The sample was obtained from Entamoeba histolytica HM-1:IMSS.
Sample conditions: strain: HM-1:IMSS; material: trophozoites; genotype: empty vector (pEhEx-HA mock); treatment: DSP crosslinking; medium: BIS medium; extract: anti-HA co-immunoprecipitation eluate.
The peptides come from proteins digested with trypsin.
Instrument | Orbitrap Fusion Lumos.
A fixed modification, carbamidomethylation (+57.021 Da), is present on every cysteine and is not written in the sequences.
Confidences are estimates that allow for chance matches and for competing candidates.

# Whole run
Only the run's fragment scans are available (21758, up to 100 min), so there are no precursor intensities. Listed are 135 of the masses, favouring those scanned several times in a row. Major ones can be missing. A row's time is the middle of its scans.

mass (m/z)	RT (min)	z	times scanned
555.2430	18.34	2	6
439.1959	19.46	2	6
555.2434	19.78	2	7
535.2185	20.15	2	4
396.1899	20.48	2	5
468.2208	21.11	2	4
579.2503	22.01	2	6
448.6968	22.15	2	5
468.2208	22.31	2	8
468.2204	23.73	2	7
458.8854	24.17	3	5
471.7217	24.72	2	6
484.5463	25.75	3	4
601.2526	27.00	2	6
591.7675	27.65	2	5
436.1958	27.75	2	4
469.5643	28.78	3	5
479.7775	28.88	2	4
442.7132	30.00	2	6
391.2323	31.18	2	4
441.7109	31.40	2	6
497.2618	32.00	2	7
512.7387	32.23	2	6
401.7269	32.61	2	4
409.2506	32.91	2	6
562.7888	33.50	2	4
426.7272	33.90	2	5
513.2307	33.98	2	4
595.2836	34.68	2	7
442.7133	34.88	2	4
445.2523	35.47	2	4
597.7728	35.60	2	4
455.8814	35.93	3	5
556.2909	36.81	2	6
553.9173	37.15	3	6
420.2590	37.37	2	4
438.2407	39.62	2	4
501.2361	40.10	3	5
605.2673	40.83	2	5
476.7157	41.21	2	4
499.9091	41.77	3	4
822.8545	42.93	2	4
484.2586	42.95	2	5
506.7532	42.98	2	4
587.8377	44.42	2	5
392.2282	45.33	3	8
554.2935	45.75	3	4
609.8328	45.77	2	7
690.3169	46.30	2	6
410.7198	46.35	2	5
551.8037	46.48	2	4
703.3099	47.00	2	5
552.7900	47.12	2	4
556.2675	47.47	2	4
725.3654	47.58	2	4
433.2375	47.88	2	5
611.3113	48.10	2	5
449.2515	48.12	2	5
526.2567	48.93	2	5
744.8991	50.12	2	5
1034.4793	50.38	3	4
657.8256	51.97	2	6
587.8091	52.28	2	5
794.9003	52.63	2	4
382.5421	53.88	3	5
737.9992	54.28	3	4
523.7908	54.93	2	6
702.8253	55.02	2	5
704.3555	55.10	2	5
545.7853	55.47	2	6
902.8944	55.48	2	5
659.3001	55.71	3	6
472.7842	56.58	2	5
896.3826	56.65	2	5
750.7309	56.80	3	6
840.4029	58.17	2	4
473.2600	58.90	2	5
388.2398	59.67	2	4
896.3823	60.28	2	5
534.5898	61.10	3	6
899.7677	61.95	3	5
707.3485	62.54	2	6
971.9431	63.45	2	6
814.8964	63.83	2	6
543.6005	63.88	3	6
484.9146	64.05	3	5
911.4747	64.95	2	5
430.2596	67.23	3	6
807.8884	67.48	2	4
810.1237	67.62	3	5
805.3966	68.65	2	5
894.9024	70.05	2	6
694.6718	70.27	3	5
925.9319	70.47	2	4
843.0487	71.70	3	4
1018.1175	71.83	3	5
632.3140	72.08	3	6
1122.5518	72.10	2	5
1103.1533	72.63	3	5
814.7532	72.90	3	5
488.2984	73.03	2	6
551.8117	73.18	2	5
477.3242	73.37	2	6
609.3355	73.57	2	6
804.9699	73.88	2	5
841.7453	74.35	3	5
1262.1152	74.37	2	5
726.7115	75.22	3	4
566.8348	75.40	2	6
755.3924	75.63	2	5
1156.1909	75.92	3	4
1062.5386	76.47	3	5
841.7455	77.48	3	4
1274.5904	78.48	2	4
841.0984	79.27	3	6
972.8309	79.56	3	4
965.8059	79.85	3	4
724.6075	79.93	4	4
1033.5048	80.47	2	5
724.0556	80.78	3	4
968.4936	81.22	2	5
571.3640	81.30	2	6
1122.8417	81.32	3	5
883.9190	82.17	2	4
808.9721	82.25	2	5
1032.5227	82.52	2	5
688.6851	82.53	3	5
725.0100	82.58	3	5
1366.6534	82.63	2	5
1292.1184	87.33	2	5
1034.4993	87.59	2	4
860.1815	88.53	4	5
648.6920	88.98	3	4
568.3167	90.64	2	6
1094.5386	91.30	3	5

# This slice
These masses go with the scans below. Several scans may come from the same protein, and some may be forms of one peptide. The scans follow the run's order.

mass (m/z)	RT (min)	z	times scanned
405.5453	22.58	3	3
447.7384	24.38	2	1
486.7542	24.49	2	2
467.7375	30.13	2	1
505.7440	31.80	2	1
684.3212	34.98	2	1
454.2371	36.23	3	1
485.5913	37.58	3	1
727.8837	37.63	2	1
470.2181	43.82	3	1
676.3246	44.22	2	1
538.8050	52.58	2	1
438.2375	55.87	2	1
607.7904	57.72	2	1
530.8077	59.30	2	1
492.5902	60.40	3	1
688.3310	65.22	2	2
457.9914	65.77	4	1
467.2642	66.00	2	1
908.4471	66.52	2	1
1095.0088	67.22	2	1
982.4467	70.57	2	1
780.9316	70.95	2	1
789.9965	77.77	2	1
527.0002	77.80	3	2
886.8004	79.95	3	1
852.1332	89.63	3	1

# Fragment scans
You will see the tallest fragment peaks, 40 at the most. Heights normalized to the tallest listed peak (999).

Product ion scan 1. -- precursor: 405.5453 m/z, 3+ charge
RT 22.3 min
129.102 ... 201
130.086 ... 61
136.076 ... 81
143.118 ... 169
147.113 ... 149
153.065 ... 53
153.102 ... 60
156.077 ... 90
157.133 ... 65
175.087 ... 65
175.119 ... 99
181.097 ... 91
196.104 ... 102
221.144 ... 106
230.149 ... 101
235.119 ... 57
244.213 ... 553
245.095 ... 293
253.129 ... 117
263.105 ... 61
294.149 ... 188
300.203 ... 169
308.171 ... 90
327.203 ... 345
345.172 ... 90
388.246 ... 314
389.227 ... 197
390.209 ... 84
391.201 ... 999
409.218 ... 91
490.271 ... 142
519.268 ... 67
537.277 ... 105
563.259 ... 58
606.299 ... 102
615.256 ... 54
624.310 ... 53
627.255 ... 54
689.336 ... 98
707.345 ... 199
Fragment annotation: 391.20 = y3; 327.20 = y3-CH4SO; 245.10 = int PM[Oxidation]; 129.10 = y1-H2O; 707.35 = b7-H2O; 294.15 = y2; 143.12 = a2; 147.11 = y1; 490.27 = y4; 537.28 = b5; 606.30 = b6-H2O; 196.10 = y3²⁺; 230.15 = y2-CH4SO; 409.22 = b4; 308.17 = b3; 519.27 = b5-H2O; 130.09 = y1-NH3; 153.10 = b2-H2O; 624.31 = b6
Plausible peptides:
1) GIHTQSTVPM[Oxidation]K (99%)

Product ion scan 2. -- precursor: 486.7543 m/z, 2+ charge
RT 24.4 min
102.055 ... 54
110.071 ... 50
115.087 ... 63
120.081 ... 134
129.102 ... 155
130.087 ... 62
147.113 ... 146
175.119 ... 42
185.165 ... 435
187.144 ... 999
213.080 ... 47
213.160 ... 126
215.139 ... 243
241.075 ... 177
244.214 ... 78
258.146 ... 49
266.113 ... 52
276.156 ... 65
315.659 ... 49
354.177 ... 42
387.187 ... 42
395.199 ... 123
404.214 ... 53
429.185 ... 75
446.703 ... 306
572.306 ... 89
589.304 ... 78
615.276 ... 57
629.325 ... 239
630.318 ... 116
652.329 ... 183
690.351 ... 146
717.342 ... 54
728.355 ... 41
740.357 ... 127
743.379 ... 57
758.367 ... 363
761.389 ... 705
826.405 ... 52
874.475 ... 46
Fragment annotation: 187.14 = a2; 758.37 = y7; 215.14 = b2; 629.33 = y6; 129.10 = y1-H2O; 147.11 = y1; 740.36 = y7-H2O; 572.31 = y5; 276.16 = y2; 130.09 = y1-NH3; 102.06 = immonium E; 404.21 = y3; 258.15 = y2-H2O; 387.19 = y3-NH3; 354.18 = int GPAQ
Plausible peptides:
1) TLEGPAQEK (99%)
Probable co-eluting peptide: VIATNSNVR, charge 2, m/z 487.28; its peaks: 175.12 = y1; 213.16 = b2; 589.30 = y5; 690.35 = y6; 761.39 = y7; 874.48 = y8

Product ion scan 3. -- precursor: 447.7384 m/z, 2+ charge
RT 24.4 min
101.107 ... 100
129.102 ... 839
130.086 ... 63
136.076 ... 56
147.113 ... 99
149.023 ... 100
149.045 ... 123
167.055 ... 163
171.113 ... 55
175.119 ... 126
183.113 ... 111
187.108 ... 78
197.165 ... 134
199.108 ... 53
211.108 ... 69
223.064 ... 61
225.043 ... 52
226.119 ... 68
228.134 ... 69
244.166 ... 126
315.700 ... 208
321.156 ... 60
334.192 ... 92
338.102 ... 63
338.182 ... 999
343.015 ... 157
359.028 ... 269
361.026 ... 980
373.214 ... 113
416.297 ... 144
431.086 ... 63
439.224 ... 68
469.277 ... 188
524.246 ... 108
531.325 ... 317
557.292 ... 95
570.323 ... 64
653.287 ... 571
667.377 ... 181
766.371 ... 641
Fragment annotation: 338.18 = y2; 766.37 = y6; 653.29 = y5; 175.12 = y1; 524.25 = y4; 101.11 = a1; 557.29 = b5; 439.22 = parent-NH3²⁺; 321.16 = y2-NH3; 136.08 = immonium Y
Plausible peptides:
1) KLEADYR (99%)

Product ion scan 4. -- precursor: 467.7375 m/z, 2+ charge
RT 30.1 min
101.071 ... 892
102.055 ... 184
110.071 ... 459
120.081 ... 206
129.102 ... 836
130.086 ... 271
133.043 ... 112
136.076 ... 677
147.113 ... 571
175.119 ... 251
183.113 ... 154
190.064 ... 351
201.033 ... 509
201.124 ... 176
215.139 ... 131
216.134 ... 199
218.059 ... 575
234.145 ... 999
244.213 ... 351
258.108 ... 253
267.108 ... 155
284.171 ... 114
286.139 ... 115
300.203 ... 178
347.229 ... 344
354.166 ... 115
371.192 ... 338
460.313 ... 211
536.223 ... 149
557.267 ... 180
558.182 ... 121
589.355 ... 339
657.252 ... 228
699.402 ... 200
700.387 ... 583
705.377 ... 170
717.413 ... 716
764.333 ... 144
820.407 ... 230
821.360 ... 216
Fragment annotation: 234.15 = y2; 101.07 = immonium Q; 129.10 = y1-H2O; 717.41 = y6; 700.39 = y6-NH3; 218.06 = b2; 147.11 = y1; 190.06 = a2; 347.23 = y3; 589.36 = y5; 371.19 = int QEL; 130.09 = y1-NH3; 258.11 = int QE; 460.31 = y4; 699.40 = y6-H2O; 216.13 = y2-H2O; 102.06 = immonium E; 201.12 = int IS; 183.11 = int IS-H2O; 133.04 = immonium C(cam)
Plausible peptides:
1) GCQELISK (99%)

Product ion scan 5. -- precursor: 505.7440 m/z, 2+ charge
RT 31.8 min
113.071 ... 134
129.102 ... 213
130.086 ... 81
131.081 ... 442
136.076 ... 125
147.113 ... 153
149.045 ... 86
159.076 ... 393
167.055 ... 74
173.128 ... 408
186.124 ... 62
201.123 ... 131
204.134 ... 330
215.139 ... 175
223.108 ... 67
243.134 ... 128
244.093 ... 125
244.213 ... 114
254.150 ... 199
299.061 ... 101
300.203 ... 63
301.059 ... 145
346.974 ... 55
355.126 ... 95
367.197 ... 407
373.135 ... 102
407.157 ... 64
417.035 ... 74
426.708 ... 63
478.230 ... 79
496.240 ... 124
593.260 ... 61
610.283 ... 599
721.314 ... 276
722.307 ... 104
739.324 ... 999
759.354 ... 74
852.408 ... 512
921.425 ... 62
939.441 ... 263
Fragment annotation: 739.32 = y6; 610.28 = y5; 852.41 = y7; 131.08 = a2; 173.13 = int SL-CO; 367.20 = y3; 159.08 = b2; 204.13 = y2; 721.31 = y6-H2O; 939.44 = y8; 129.10 = y1-H2O; 254.15 = b3-H2O; 215.14 = int LE-CO; 147.11 = y1; 201.12 = int SL; 243.13 = int LE; 136.08 = immonium Y; 244.09 = int EN; 496.24 = y4; 373.14 = int ENE; 355.13 = int ENE-H2O; 130.09 = y1-NH3; 478.23 = y4-H2O; 407.16 = int NEY; 426.71 = y7²⁺; 186.12 = y2-H2O; 921.43 = y8-H2O; 593.26 = y5-NH3
Plausible peptides:
1) ASLENEYGK (99%)

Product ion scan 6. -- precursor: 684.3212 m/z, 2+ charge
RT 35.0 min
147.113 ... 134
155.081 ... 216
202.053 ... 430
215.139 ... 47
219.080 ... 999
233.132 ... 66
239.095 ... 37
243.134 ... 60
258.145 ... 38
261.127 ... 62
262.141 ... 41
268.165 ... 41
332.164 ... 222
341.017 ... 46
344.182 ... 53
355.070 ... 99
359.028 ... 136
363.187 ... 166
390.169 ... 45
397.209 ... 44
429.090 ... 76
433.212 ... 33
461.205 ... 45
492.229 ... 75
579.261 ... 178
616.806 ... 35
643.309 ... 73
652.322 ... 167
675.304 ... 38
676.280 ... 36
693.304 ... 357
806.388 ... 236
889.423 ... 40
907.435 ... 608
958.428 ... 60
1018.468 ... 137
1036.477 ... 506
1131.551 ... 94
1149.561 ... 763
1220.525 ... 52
Fragment annotation: 219.08 = b2; 1149.56 = y10; 907.44 = y8; 1036.48 = y9; 693.30 = y6; 806.39 = y7; 332.16 = b3; 155.08 = b2-CH4SO; 579.26 = y5; 652.32 = parent-CH4SO²⁺; 363.19 = y3; 1018.47 = y9-H2O; 147.11 = y1; 1131.55 = y10-H2O; 492.23 = y4; 233.13 = int M[Oxidation]L-CO; 261.13 = int M[Oxidation]L; 243.13 = int LE; 344.18 = int LET; 215.14 = int TI; 390.17 = int M[Oxidation]LE; 461.21 = b4; 397.21 = b4-CH4SO; 268.17 = b3-CH4SO; 889.42 = y8-H2O; 258.15 = y2-H2O; 676.28 = y6-NH3; 433.21 = a4
Plausible peptides:
1) AM[Oxidation]LETINSESEK (99%)

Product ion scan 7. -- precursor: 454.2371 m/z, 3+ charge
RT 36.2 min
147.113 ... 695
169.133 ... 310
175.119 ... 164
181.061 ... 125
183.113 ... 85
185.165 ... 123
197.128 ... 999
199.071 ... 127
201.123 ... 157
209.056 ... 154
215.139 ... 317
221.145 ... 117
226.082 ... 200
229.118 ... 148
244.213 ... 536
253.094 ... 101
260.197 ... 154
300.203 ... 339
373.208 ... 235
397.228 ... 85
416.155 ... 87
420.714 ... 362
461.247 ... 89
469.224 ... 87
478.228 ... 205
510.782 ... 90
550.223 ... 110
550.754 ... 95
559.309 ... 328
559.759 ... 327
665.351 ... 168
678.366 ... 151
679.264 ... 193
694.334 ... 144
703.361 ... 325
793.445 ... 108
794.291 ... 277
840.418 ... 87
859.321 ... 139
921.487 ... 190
Fragment annotation: 147.11 = y1; 559.31 = y10²⁺; 373.21 = y10³⁺; 226.08 = b2-H2O; 921.49 = y8; 260.20 = y2; 678.37 = y6; 510.78 = y9²⁺; 461.25 = y8²⁺
Plausible peptides:
1) ENPVDKTESTLK (99%)

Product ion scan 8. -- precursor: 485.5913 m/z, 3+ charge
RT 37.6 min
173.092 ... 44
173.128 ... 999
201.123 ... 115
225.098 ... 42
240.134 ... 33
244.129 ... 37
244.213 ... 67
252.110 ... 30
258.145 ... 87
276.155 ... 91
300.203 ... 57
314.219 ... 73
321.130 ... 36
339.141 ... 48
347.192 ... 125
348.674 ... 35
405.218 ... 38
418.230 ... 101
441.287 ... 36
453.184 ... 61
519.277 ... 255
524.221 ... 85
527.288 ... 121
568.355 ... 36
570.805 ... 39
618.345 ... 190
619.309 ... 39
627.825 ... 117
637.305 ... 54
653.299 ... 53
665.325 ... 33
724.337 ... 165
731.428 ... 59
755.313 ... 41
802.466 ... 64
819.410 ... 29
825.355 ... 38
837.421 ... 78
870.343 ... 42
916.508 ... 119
Fragment annotation: 173.13 = a2; 519.28 = y5; 618.35 = y6; 724.34 = b7; 347.19 = y3; 527.29 = y10²⁺; 916.51 = y9; 627.83 = y12²⁺; 201.12 = b2; 418.23 = y4; 276.16 = y2; 258.15 = y2-H2O; 837.42 = b8; 802.47 = y8; 453.18 = int NSHN; 731.43 = y7; 653.30 = b6; 339.14 = int NSH; 173.09 = int TA; 225.10 = int SH; 619.31 = y12-NH3²⁺; 570.81 = y11²⁺; 244.13 = int TAA; 321.13 = int NSH-H2O; 252.11 = int HN; 819.41 = b8-H2O
Plausible peptides:
1) SINSHNALVTAAEK (99%)

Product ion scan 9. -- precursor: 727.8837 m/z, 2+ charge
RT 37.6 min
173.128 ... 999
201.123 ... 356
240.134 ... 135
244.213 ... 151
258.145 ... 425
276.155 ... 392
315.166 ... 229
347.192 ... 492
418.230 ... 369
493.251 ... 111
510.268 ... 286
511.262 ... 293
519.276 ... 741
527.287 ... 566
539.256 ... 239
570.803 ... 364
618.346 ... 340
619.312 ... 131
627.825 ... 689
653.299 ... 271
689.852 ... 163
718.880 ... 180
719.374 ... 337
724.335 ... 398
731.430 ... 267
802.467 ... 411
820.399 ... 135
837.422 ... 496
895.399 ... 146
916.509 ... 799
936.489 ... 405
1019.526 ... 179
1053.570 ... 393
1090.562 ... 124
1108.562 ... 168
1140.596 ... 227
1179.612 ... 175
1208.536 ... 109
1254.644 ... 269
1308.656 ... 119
Same neutral mass as scan 8, at another charge and at about the same time. Recurring here: that scan's y5, y6, y7, y8, y9, y10²⁺, y11²⁺ and y12²⁺.
Fragment annotation: 173.13 = a2; 916.51 = y9; 519.28 = y5; 627.83 = y12²⁺; 527.29 = y10²⁺; 837.42 = b8; 347.19 = y3; 258.15 = y2-H2O; 802.47 = y8; 936.49 = b9; 724.34 = b7; 1053.57 = y10; 276.16 = y2; 418.23 = y4; 570.80 = y11²⁺; 201.12 = b2; 618.35 = y6; 719.37 = parent-NH3²⁺; 511.26 = a5; 510.27 = b10-H2O²⁺; 653.30 = b6; 1254.64 = y12; 731.43 = y7; 539.26 = b5; 315.17 = b3; 1140.60 = y11; 718.88 = parent-H2O²⁺; 1019.53 = b10-H2O; 1179.61 = b12; 820.40 = b8-NH3; 619.31 = y12-NH3²⁺; 1090.56 = b11-H2O; 1308.66 = b13
Plausible peptides:
1) SINSHNALVTAAEK (99%)

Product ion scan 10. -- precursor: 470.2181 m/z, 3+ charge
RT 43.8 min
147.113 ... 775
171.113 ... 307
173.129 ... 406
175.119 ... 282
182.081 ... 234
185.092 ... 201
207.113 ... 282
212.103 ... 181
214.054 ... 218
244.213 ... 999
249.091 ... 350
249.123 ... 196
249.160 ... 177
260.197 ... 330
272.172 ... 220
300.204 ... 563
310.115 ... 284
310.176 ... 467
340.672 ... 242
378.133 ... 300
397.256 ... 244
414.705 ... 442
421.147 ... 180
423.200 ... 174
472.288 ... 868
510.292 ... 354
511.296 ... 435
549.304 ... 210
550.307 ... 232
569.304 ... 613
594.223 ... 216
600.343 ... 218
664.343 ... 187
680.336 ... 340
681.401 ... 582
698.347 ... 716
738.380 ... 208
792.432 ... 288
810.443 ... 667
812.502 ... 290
Fragment annotation: 147.11 = y1; 698.35 = y6; 569.30 = y5; 249.09 = b2; 680.34 = y6-H2O; 260.20 = y2; 378.13 = b3; 310.12 = int GDH; 397.26 = y3; 340.67 = y6-H2O²⁺; 594.22 = b5-H2O; 185.09 = b2-CH4SO; 423.20 = int GDHL
Plausible peptides:
1) TM[Oxidation]EFSVEGDHLK (99%)

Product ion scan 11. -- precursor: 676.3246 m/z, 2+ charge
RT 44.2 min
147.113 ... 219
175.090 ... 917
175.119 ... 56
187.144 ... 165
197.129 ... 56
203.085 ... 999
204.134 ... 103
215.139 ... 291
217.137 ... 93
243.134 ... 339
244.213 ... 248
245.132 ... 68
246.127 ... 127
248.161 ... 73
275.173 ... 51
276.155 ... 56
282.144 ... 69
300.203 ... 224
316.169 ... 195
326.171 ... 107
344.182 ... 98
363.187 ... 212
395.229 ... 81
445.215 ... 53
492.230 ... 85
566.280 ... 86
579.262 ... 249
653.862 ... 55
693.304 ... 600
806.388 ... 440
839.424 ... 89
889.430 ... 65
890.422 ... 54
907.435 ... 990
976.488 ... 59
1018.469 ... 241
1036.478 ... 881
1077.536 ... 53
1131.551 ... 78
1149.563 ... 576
Compared with scan 6, the neutral mass is about 15.99 Da lighter. Recurring here: that scan's y3, y4, y5, y6, y7, y8, y9 and y10. Shifted by that mass: that scan's b2 to 203.09, b3 to 316.17, b4 to 445.22.
Fragment annotation: 203.09 = b2; 907.44 = y8; 175.09 = a2; 1036.48 = y9; 693.30 = y6; 1149.56 = y10; 806.39 = y7; 243.13 = int LE; 215.14 = int TI; 579.26 = y5; 1018.47 = y9-H2O; 147.11 = y1; 363.19 = y3; 316.17 = b3; 187.14 = int TI-CO; 326.17 = int LET-H2O; 344.18 = int LET; 217.14 = int ML-CO; 566.28 = y10-H2O²⁺; 492.23 = y4; 1131.55 = y10-H2O; 245.13 = int ML; 889.43 = y8-H2O; 197.13 = int TI-H2O; 276.16 = y2; 445.22 = b4
Plausible peptides:
1) AMLETINSESEK (99%)

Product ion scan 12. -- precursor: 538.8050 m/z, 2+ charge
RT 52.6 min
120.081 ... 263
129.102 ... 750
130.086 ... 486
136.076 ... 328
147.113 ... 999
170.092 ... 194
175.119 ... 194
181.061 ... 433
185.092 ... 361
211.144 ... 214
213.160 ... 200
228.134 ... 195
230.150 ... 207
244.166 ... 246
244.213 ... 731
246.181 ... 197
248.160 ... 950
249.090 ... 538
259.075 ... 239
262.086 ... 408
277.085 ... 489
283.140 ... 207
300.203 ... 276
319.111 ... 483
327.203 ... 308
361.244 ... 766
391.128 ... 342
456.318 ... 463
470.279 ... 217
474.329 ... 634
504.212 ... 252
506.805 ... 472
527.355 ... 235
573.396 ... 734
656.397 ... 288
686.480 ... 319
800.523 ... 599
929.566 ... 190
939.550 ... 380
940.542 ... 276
Fragment annotation: 147.11 = y1; 248.16 = y2; 361.24 = y3; 129.10 = y1-H2O; 573.40 = y5; 474.33 = y4; 800.52 = y7; 249.09 = a2; 277.09 = b2; 130.09 = y1-NH3; 506.81 = parent-CH4SO²⁺; 456.32 = y4-H2O; 391.13 = b3; 686.48 = y6; 327.20 = int NIV; 504.21 = b4; 259.08 = b2-H2O; 230.15 = y2-H2O; 213.16 = int IV; 228.13 = int NI; 929.57 = y8
Plausible peptides:
1) M[Oxidation]ENIVILTK (99%)

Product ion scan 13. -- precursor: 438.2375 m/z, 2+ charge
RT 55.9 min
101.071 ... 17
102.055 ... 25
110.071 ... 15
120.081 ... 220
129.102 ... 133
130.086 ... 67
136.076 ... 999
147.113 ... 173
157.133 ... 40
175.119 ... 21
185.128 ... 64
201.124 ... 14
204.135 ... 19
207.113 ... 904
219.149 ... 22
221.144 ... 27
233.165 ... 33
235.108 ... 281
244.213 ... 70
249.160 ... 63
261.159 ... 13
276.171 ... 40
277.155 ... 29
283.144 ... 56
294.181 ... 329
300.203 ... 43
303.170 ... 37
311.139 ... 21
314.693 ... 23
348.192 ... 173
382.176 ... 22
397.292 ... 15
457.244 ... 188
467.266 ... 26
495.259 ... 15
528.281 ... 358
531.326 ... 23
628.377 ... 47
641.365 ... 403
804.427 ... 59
Fragment annotation: 136.08 = immonium Y; 207.11 = a2; 641.37 = y5; 528.28 = y4; 294.18 = y2; 235.11 = b2; 120.08 = immonium F; 457.24 = y3; 348.19 = b3; 147.11 = y1; 129.10 = y1-H2O; 130.09 = y1-NH3; 185.13 = int IA; 804.43 = y6; 283.14 = int YF-CO; 276.17 = y2-H2O; 157.13 = int IA-CO; 277.16 = y2-NH3; 382.18 = int AYF; 311.14 = int YF; 495.26 = int IAYF
Plausible peptides:
1) AYIAYFK (99%)

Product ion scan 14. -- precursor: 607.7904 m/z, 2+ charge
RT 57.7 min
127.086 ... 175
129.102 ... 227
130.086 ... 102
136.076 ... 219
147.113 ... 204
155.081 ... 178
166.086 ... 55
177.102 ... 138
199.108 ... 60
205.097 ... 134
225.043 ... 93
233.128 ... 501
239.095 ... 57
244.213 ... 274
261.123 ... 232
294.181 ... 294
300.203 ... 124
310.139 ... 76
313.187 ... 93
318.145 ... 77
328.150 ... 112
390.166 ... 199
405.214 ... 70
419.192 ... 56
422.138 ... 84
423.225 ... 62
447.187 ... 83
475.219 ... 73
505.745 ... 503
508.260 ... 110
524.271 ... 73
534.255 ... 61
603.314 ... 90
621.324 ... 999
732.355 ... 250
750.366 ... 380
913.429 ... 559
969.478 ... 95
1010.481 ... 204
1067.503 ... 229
Fragment annotation: 621.32 = y5; 913.43 = y7; 505.75 = y8²⁺; 233.13 = int PY-CO; 750.37 = y6; 294.18 = y2; 732.36 = y6-H2O; 261.12 = int PY; 1067.50 = y9; 129.10 = y1-H2O; 136.08 = immonium Y; 147.11 = y1; 1010.48 = y8; 390.17 = int PYE; 155.08 = int GP; 127.09 = int GP-CO; 177.10 = a2; 205.10 = b2; 328.15 = int EPT; 130.09 = y1-NH3; 603.31 = y5-H2O; 447.19 = int GPYE; 318.15 = int GPY; 310.14 = int EPT-H2O; 524.27 = y4; 475.22 = int PTEF; 405.21 = y3-H2O; 423.23 = y3; 534.26 = y9²⁺; 199.11 = int PT
Plausible peptides:
1) FGPYEPTEFK (99%)

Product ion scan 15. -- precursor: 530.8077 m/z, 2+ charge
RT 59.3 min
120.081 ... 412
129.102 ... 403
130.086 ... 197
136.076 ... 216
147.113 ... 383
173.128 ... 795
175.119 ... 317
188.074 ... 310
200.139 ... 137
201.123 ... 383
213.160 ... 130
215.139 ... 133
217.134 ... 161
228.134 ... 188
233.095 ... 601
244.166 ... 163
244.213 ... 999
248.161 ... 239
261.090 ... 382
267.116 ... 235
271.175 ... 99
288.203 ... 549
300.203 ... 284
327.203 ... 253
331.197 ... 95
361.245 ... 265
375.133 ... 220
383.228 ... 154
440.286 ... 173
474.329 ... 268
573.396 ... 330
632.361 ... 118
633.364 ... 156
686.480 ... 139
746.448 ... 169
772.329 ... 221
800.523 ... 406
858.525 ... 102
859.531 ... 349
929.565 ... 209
Compared with scan 12, this peptide measures about 15.99 Da lighter. Recurring here: that scan's y1, y2, y3, y4, y5, y6, y7 and y8. Shifted by that mass: that scan's b2 to 261.09, b3 to 375.13.
Fragment annotation: 233.10 = a2; 800.52 = y7; 129.10 = y1-H2O; 147.11 = y1; 261.09 = b2; 573.40 = y5; 474.33 = y4; 361.25 = y3; 327.20 = int NIV; 248.16 = y2; 375.13 = b3; 929.57 = y8; 130.09 = y1-NH3; 440.29 = int NIVI; 686.48 = y6
Plausible peptides:
1) MENIVILTK (99%)

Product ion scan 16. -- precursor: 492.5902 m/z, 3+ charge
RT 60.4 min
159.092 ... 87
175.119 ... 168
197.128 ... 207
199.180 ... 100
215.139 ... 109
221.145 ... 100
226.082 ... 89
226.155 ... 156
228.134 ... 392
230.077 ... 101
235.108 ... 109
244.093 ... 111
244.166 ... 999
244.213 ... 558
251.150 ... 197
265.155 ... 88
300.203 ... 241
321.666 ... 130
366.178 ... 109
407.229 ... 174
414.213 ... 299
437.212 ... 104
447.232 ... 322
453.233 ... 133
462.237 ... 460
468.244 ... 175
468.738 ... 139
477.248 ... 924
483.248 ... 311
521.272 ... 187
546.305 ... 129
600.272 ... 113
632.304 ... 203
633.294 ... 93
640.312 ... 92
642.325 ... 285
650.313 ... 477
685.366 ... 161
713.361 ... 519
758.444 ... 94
Fragment annotation: 244.17 = y2; 713.36 = b6; 650.31 = y5; 414.21 = b3; 642.33 = b5; 632.30 = y5-H2O; 521.27 = y4; 407.23 = y3; 685.37 = a6; 226.16 = y2-H2O; 321.67 = b5²⁺; 366.18 = int HID; 437.21 = int HIDA; 633.29 = y5-NH3
Plausible peptides:
1) YLHIDALENYPK (99%)

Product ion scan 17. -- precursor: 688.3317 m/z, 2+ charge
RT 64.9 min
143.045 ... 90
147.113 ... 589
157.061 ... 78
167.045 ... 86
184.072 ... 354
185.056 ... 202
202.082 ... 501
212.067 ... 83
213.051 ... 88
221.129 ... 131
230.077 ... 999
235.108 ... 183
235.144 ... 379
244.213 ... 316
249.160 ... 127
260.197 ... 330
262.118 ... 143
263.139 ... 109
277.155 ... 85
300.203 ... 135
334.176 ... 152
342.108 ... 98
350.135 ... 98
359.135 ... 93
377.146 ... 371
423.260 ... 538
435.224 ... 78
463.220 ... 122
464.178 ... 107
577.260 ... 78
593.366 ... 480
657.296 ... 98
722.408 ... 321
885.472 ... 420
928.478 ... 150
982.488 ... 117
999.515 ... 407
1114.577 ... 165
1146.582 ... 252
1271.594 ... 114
Fragment annotation: 230.08 = b2; 147.11 = y1; 423.26 = y3; 202.08 = a2; 593.37 = y5; 885.47 = y7; 999.52 = y8; 377.15 = b3; 260.20 = y2; 722.41 = y6; 1146.58 = y9; 334.18 = int GIY; 262.12 = int FN; 249.16 = int IY-CO; 463.22 = int YEGI; 982.49 = y8-NH3; 464.18 = int NYEG; 350.14 = int YEG; 359.14 = b3-H2O; 213.05 = b2-NH3; 277.16 = int IY; 212.07 = b2-H2O
Plausible peptides:
1) NDFNYEGIYLK (99%)

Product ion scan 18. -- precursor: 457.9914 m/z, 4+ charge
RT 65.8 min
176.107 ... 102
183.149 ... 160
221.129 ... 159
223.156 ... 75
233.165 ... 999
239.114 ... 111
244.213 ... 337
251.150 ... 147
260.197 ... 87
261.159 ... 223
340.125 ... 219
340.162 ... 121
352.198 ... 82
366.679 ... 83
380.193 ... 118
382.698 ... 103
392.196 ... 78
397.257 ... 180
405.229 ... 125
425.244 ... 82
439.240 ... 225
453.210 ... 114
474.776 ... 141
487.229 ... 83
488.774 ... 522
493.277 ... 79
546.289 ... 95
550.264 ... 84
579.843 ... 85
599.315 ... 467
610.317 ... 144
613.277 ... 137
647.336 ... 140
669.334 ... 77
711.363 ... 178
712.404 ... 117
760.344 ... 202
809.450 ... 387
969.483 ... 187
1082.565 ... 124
Fragment annotation: 233.17 = a2; 599.32 = y5; 809.45 = y7; 261.16 = b2; 340.13 = int SDH; 969.48 = y8; 397.26 = y3; 711.36 = y12²⁺; 251.15 = int HL; 610.32 = parent³⁺; 405.23 = y7²⁺; 1082.57 = y9; 340.16 = int TTH; 712.40 = y6; 453.21 = int LSDH; 239.11 = int TH; 260.20 = y2; 550.26 = int PLSDH; 487.23 = int FTTH; 352.20 = int THL; 223.16 = int HL-CO
Plausible peptides:
1) FLFTTHLCPLSDHIK (99%)

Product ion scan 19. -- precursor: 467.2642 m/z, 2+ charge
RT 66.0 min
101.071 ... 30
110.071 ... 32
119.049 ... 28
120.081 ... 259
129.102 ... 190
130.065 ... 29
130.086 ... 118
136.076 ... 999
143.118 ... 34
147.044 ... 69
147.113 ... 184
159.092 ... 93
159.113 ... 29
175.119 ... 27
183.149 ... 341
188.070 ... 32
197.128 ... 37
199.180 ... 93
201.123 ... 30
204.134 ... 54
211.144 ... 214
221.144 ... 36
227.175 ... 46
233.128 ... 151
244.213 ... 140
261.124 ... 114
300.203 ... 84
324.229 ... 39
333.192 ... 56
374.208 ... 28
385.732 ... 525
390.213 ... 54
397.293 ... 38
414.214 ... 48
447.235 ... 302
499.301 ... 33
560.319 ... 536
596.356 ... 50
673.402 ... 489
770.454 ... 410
Fragment annotation: 136.08 = immonium Y; 560.32 = y5; 385.73 = y7²⁺; 673.40 = y6; 770.45 = y7; 183.15 = int PL-CO; 447.24 = y4; 211.14 = int PL; 129.10 = y1-H2O; 147.11 = y1; 233.13 = a2; 130.09 = y1-NH3; 261.12 = b2; 159.09 = immonium W; 199.18 = int LL-CO; 333.19 = y2; 390.21 = y3; 414.21 = int LGGW; 227.18 = int LL; 324.23 = int PLL; 374.21 = b3
Plausible peptides:
1) YPLLGGWK (99%)

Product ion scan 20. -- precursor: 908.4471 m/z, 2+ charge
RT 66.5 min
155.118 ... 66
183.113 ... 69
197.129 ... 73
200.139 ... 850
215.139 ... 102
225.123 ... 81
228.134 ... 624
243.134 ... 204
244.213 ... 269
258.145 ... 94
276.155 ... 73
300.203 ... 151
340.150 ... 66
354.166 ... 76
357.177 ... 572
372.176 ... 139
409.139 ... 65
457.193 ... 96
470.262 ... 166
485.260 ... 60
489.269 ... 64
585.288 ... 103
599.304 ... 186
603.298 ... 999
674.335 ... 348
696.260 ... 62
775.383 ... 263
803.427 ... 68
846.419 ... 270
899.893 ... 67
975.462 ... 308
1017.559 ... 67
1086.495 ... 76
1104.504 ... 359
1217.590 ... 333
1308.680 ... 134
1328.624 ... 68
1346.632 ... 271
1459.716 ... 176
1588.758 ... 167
Fragment annotation: 603.30 = y5; 200.14 = a2; 228.13 = b2; 357.18 = b3; 1104.50 = y10; 674.34 = y6; 1217.59 = y11; 975.46 = y9; 1346.63 = y12; 846.42 = y8; 775.38 = y7; 243.13 = int IE; 599.30 = b5; 1459.72 = y13; 1588.76 = y14; 470.26 = b4; 372.18 = int ELE; 585.29 = y5-H2O; 215.14 = int IE-CO; 457.19 = int PTEE; 258.15 = y2-H2O; 225.12 = int IE-H2O; 354.17 = int ELE-H2O; 1086.50 = y10-H2O; 276.16 = y2; 1328.62 = y12-H2O; 340.15 = b3-NH3; 485.26 = int IELE
Plausible peptides:
1) NIELELEEATAPTEEK (99%)

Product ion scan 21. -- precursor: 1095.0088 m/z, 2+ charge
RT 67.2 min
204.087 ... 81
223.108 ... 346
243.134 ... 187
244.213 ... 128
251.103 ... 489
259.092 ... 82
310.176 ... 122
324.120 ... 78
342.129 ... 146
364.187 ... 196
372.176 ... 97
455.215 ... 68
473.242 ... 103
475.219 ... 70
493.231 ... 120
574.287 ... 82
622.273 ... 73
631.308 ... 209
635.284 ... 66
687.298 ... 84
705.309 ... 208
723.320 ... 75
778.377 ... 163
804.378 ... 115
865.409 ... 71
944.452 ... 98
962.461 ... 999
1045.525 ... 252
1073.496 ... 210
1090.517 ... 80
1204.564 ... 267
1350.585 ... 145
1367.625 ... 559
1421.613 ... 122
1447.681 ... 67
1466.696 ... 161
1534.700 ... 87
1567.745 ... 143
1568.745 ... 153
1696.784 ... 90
Fragment annotation: 962.46 = y8; 1367.63 = y11; 251.10 = b2; 223.11 = a2; 1204.56 = y10; 1073.50 = y9-NH3; 631.31 = y5; 705.31 = b6-H2O; 364.19 = b3; 243.13 = int IE; 778.38 = y6; 1466.70 = y12; 1568.75 = y13 M+1; 1567.75 = y13; 310.18 = y2; 493.23 = b4; 804.38 = b7-H2O; 473.24 = y3; 944.45 = y8-H2O; 372.18 = int IEE; 1696.78 = y14; 259.09 = int EE; 574.29 = y4; 1090.52 = y9; 723.32 = b6; 622.27 = b5; 865.41 = y7; 475.22 = b4-H2O
Plausible peptides:
1) SYIEETVYNQPSFGTYYK (99%)

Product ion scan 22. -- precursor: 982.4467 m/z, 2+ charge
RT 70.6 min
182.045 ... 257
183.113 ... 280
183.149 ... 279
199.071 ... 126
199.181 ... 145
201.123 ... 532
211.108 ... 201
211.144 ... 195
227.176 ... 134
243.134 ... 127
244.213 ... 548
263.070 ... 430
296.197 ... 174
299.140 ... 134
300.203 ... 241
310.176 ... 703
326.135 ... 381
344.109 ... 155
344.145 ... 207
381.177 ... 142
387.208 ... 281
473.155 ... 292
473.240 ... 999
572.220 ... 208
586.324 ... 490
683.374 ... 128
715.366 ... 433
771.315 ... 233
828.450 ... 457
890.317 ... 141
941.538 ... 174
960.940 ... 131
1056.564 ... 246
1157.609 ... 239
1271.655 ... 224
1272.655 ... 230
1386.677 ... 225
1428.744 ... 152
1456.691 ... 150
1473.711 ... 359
Fragment annotation: 473.24 = y3; 310.18 = y2; 201.12 = a2; 586.32 = y4; 828.45 = y6; 715.37 = y5; 263.07 = int DM[Oxidation]; 326.14 = b3-H2O; 1473.71 = y12; 1056.56 = y8; 1157.61 = y9; 1272.66 = y10 M+1; 1386.68 = y11; 1271.66 = y10; 344.15 = b3; 211.11 = b2-H2O; 941.54 = y7; 1456.69 = y12-NH3; 199.18 = int IL-CO; 890.32 = b8-H2O; 227.18 = int IL; 243.13 = int LE
Plausible peptides:
1) EVDM[Oxidation]SDNTDILEIYYK (99%)

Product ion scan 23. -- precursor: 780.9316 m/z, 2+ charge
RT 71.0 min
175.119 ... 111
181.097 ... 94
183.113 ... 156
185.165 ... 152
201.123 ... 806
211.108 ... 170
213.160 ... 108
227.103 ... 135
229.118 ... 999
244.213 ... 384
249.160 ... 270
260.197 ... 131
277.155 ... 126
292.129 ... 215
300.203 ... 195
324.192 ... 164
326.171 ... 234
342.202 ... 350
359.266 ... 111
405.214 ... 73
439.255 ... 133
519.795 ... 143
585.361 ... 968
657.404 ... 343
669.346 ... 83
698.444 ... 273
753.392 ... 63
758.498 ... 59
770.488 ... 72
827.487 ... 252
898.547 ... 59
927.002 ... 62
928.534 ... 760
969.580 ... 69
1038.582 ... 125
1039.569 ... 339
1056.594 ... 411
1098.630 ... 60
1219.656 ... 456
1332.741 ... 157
Fragment annotation: 229.12 = b2; 585.36 = y5; 201.12 = a2; 928.53 = y8; 1219.66 = y10; 1056.59 = y9; 342.20 = b3; 1039.57 = y9-NH3; 698.44 = y6; 249.16 = int LY-CO; 827.49 = y7; 326.17 = int PEV; 292.13 = int YQ; 211.11 = b2-H2O; 324.19 = b3-H2O; 1332.74 = y11; 185.17 = int VL-CO; 519.80 = y9-H2O²⁺; 227.10 = int PE; 439.26 = int LPEV; 260.20 = y2; 277.16 = int LY; 1038.58 = y9-H2O; 359.27 = y3; 213.16 = int VL; 405.21 = int LYQ
Plausible peptides:
1) EVLYQTELPEVLK (99%)

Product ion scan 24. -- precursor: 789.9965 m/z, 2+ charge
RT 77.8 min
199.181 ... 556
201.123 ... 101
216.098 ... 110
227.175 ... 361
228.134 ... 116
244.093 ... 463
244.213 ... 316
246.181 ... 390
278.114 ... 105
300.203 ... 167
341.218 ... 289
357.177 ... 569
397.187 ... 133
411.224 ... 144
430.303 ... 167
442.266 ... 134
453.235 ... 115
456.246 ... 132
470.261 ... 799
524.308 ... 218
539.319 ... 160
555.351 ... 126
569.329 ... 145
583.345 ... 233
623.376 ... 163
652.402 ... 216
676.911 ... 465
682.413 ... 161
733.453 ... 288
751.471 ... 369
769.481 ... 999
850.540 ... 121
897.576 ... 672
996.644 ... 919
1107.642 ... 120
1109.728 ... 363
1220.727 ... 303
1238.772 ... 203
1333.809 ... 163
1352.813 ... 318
Fragment annotation: 769.48 = y7; 996.64 = y9; 470.26 = b4; 897.58 = y8; 357.18 = int LNE; 199.18 = a2; 676.91 = y12²⁺; 244.09 = int NE; 246.18 = y2; 751.47 = y7-H2O; 1109.73 = y10; 227.18 = b2; 1352.81 = y12; 1220.73 = b11; 341.22 = b3; 733.45 = y13²⁺; 583.35 = b5; 524.31 = int PLEAL; 1238.77 = y11; 430.30 = y4; 623.38 = int PLEALV; 1333.81 = b12; 682.41 = b6; 411.22 = int PLEA; 442.27 = a4; 456.25 = int NEIV; 555.35 = a5; 228.13 = int LN; 453.24 = b4-NH3; 216.10 = int NE-CO
Plausible peptides:
1) ILNEIVKPLEALVK (99%)

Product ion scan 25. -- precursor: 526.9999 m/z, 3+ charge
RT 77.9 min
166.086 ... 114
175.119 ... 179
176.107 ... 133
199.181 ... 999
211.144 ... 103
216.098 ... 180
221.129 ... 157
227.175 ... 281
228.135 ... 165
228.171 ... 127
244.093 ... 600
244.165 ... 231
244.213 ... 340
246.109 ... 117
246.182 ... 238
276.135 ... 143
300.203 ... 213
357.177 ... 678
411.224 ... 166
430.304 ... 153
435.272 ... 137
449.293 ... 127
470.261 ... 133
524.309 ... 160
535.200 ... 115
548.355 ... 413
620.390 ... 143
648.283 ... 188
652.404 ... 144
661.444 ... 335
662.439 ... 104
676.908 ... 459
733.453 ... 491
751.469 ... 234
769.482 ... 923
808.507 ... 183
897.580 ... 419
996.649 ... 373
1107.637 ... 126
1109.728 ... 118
Same neutral mass as scan 24, in a different charge state and at about the same time. Recurring here: scan 24's y2, y4, y7, y8, y9, y10, y12²⁺ and y13²⁺.
Fragment annotation: 199.18 = a2; 769.48 = y7; 357.18 = int LNE; 244.09 = int NE; 733.45 = y13²⁺; 676.91 = y12²⁺; 897.58 = y8; 996.65 = y9; 227.18 = b2; 246.18 = y2; 751.47 = y7-H2O; 216.10 = int NE-CO; 411.22 = int PLEA; 228.14 = int LN; 524.31 = int PLEAL; 430.30 = y4; 470.26 = b4; 449.29 = y8²⁺; 228.17 = y2-H2O; 1109.73 = y10; 211.14 = int PL
Plausible peptides:
1) ILNEIVKPLEALVK (99%)

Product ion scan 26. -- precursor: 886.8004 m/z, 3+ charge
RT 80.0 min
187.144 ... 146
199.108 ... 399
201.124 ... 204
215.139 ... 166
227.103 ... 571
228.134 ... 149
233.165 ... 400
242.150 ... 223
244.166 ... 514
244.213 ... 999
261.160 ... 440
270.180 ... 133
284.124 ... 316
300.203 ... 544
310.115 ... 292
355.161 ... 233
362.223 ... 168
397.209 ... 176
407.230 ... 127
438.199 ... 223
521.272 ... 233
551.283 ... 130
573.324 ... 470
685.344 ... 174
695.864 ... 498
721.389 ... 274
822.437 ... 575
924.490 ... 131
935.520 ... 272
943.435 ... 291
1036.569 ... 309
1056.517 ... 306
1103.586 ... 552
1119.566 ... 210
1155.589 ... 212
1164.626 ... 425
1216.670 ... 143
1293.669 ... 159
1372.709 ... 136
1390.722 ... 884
Fragment annotation: 1390.72 = y13; 822.44 = y7; 227.10 = int PE; 244.17 = y2; 695.86 = y13²⁺; 1164.63 = y11; 199.11 = int PE-CO; 284.12 = int PEG; 1036.57 = y9; 1056.52 = b10; 943.44 = b9; 721.39 = y6; 935.52 = y8; 355.16 = int PEGA; 521.27 = y4; 1155.59 = b11; 201.12 = int SI; 397.21 = int LPEG; 215.14 = int TI; 1293.67 = y12; 228.13 = int IN; 187.14 = int TI-CO; 1372.71 = y13-H2O; 270.18 = b3; 407.23 = y3
Plausible peptides:
1) GIVSNEEVDIVLPEGATITSINYPK (99%)

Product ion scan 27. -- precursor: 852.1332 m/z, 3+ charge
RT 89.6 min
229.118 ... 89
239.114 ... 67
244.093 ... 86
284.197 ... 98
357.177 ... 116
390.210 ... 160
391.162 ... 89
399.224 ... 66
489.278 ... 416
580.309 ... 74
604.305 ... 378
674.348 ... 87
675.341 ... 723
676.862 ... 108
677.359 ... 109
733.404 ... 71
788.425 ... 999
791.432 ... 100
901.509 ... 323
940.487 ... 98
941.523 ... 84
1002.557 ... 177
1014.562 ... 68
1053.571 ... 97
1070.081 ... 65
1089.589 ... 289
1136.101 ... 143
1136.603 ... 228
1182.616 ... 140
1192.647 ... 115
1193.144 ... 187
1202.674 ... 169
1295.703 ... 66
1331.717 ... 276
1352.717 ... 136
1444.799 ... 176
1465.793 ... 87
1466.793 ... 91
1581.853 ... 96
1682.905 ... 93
Fragment annotation: 788.43 = y7; 675.34 = y6; 489.28 = y4; 604.31 = y5; 901.51 = y8; 1089.59 = y10; 1331.72 = y12; 1136.60 = y20²⁺ M+1; 1193.14 = y21²⁺ M+1; 1002.56 = y9; 1444.80 = y13; 1202.67 = y11; 390.21 = y3; 1136.10 = y20²⁺; 1352.72 = b12; 357.18 = int LDQ; 1192.65 = y21²⁺; 677.36 = b12²⁺ M+1; 676.86 = b12²⁺; 791.43 = y14²⁺; 284.20 = b3; 1581.85 = y14; 1682.91 = y15; 1466.79 = b13 M+1; 229.12 = int LD; 391.16 = int DQF; 1465.79 = b13; 674.35 = b6; 244.09 = int DQ; 733.40 = b13²⁺; 1014.56 = y18²⁺; 239.11 = int TH; 399.22 = b4; 1070.08 = y19-NH3²⁺
Plausible peptides:
1) AVLDQFVVTHIELSTIIADVSQR (99%)

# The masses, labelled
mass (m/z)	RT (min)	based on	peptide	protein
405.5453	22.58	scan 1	GIHTQSTVPM[Oxidation]K	F-BAR domain-containing protein (C4M126)
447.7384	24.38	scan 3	KLEADYR	F-BAR domain-containing protein (C4M126)
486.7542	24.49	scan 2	TLEGPAQEK	F-BAR domain-containing protein (C4M126)
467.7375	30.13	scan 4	GCQELISK	F-BAR domain-containing protein (C4M126)
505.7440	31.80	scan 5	ASLENEYGK	F-BAR domain-containing protein (C4M126)
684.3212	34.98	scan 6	AM[Oxidation]LETINSESEK	F-BAR domain-containing protein (C4M126)
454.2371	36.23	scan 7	ENPVDKTESTLK	F-BAR domain-containing protein (C4M126)
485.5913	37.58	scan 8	SINSHNALVTAAEK	F-BAR domain-containing protein (C4M126)
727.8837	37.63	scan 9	SINSHNALVTAAEK	F-BAR domain-containing protein (C4M126)
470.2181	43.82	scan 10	TM[Oxidation]EFSVEGDHLK	Dolichyl-diphosphooligosaccharide--protein glycosyltransferase subunit 1 (C4LYH0)
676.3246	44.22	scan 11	AMLETINSESEK	F-BAR domain-containing protein (C4M126)
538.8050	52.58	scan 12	M[Oxidation]ENIVILTK	F-BAR domain-containing protein (C4M126)
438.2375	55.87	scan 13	AYIAYFK	F-BAR domain-containing protein (C4M126)
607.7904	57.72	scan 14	FGPYEPTEFK	Dolichyl-diphosphooligosaccharide--protein glycosyltransferase subunit 1 (C4LYH0)
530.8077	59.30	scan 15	MENIVILTK	F-BAR domain-containing protein (C4M126)
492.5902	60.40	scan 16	YLHIDALENYPK	Dolichyl-diphosphooligosaccharide--protein glycosyltransferase subunit 1 (C4LYH0)
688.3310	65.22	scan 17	NDFNYEGIYLK	Dolichyl-diphosphooligosaccharide--protein glycosyltransferase subunit 1 (C4LYH0)
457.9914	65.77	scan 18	FLFTTHLCPLSDHIK	Dolichyl-diphosphooligosaccharide--protein glycosyltransferase subunit 1 (C4LYH0)
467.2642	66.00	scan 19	YPLLGGWK	Dolichyl-diphosphooligosaccharide--protein glycosyltransferase subunit 1 (C4LYH0)
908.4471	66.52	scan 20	NIELELEEATAPTEEK	F-BAR domain-containing protein (C4M126)
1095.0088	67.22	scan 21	SYIEETVYNQPSFGTYYK	Dolichyl-diphosphooligosaccharide--protein glycosyltransferase subunit 1 (C4LYH0)
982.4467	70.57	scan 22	EVDM[Oxidation]SDNTDILEIYYK	Dolichyl-diphosphooligosaccharide--protein glycosyltransferase subunit 1 (C4LYH0)
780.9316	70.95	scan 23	EVLYQTELPEVLK	F-BAR domain-containing protein (C4M126)
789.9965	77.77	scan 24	ILNEIVKPLEALVK	F-BAR domain-containing protein (C4M126)
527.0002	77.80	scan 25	ILNEIVKPLEALVK	F-BAR domain-containing protein (C4M126)
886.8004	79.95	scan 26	GIVSNEEVDIVLPEGATITSINYPK	Dolichyl-diphosphooligosaccharide--protein glycosyltransferase subunit 1 (C4LYH0)
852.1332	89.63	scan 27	AVLDQFVVTHIELSTIIADVSQR	F-BAR domain-containing protein (C4M126)

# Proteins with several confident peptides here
- Scans 1, 2, 3, 4, 5, 6, 7, 8, 9, 11, 12, 13, 15, 20, 23, 24, 25 and 27: 14 peptides of F-BAR domain-containing protein (EHI_105210, C4M126). These scans cover residues 18-33, 36-55, 62-85, 97-110, 126-139, 160-168, 182-188, 199-219, 226-248 and 277-292 of its 333 residues.
- Scans 10, 14, 16, 17, 18, 19, 21, 22 and 26: 9 peptides of Dolichyl-diphosphooligosaccharide--protein glycosyltransferase subunit 1 (EHI_093790, C4LYH0). These scans cover residues 36-47, 104-115, 125-139, 168-177, 229-239, 281-288, 322-346, 348-365 and 375-390 of its 423 residues.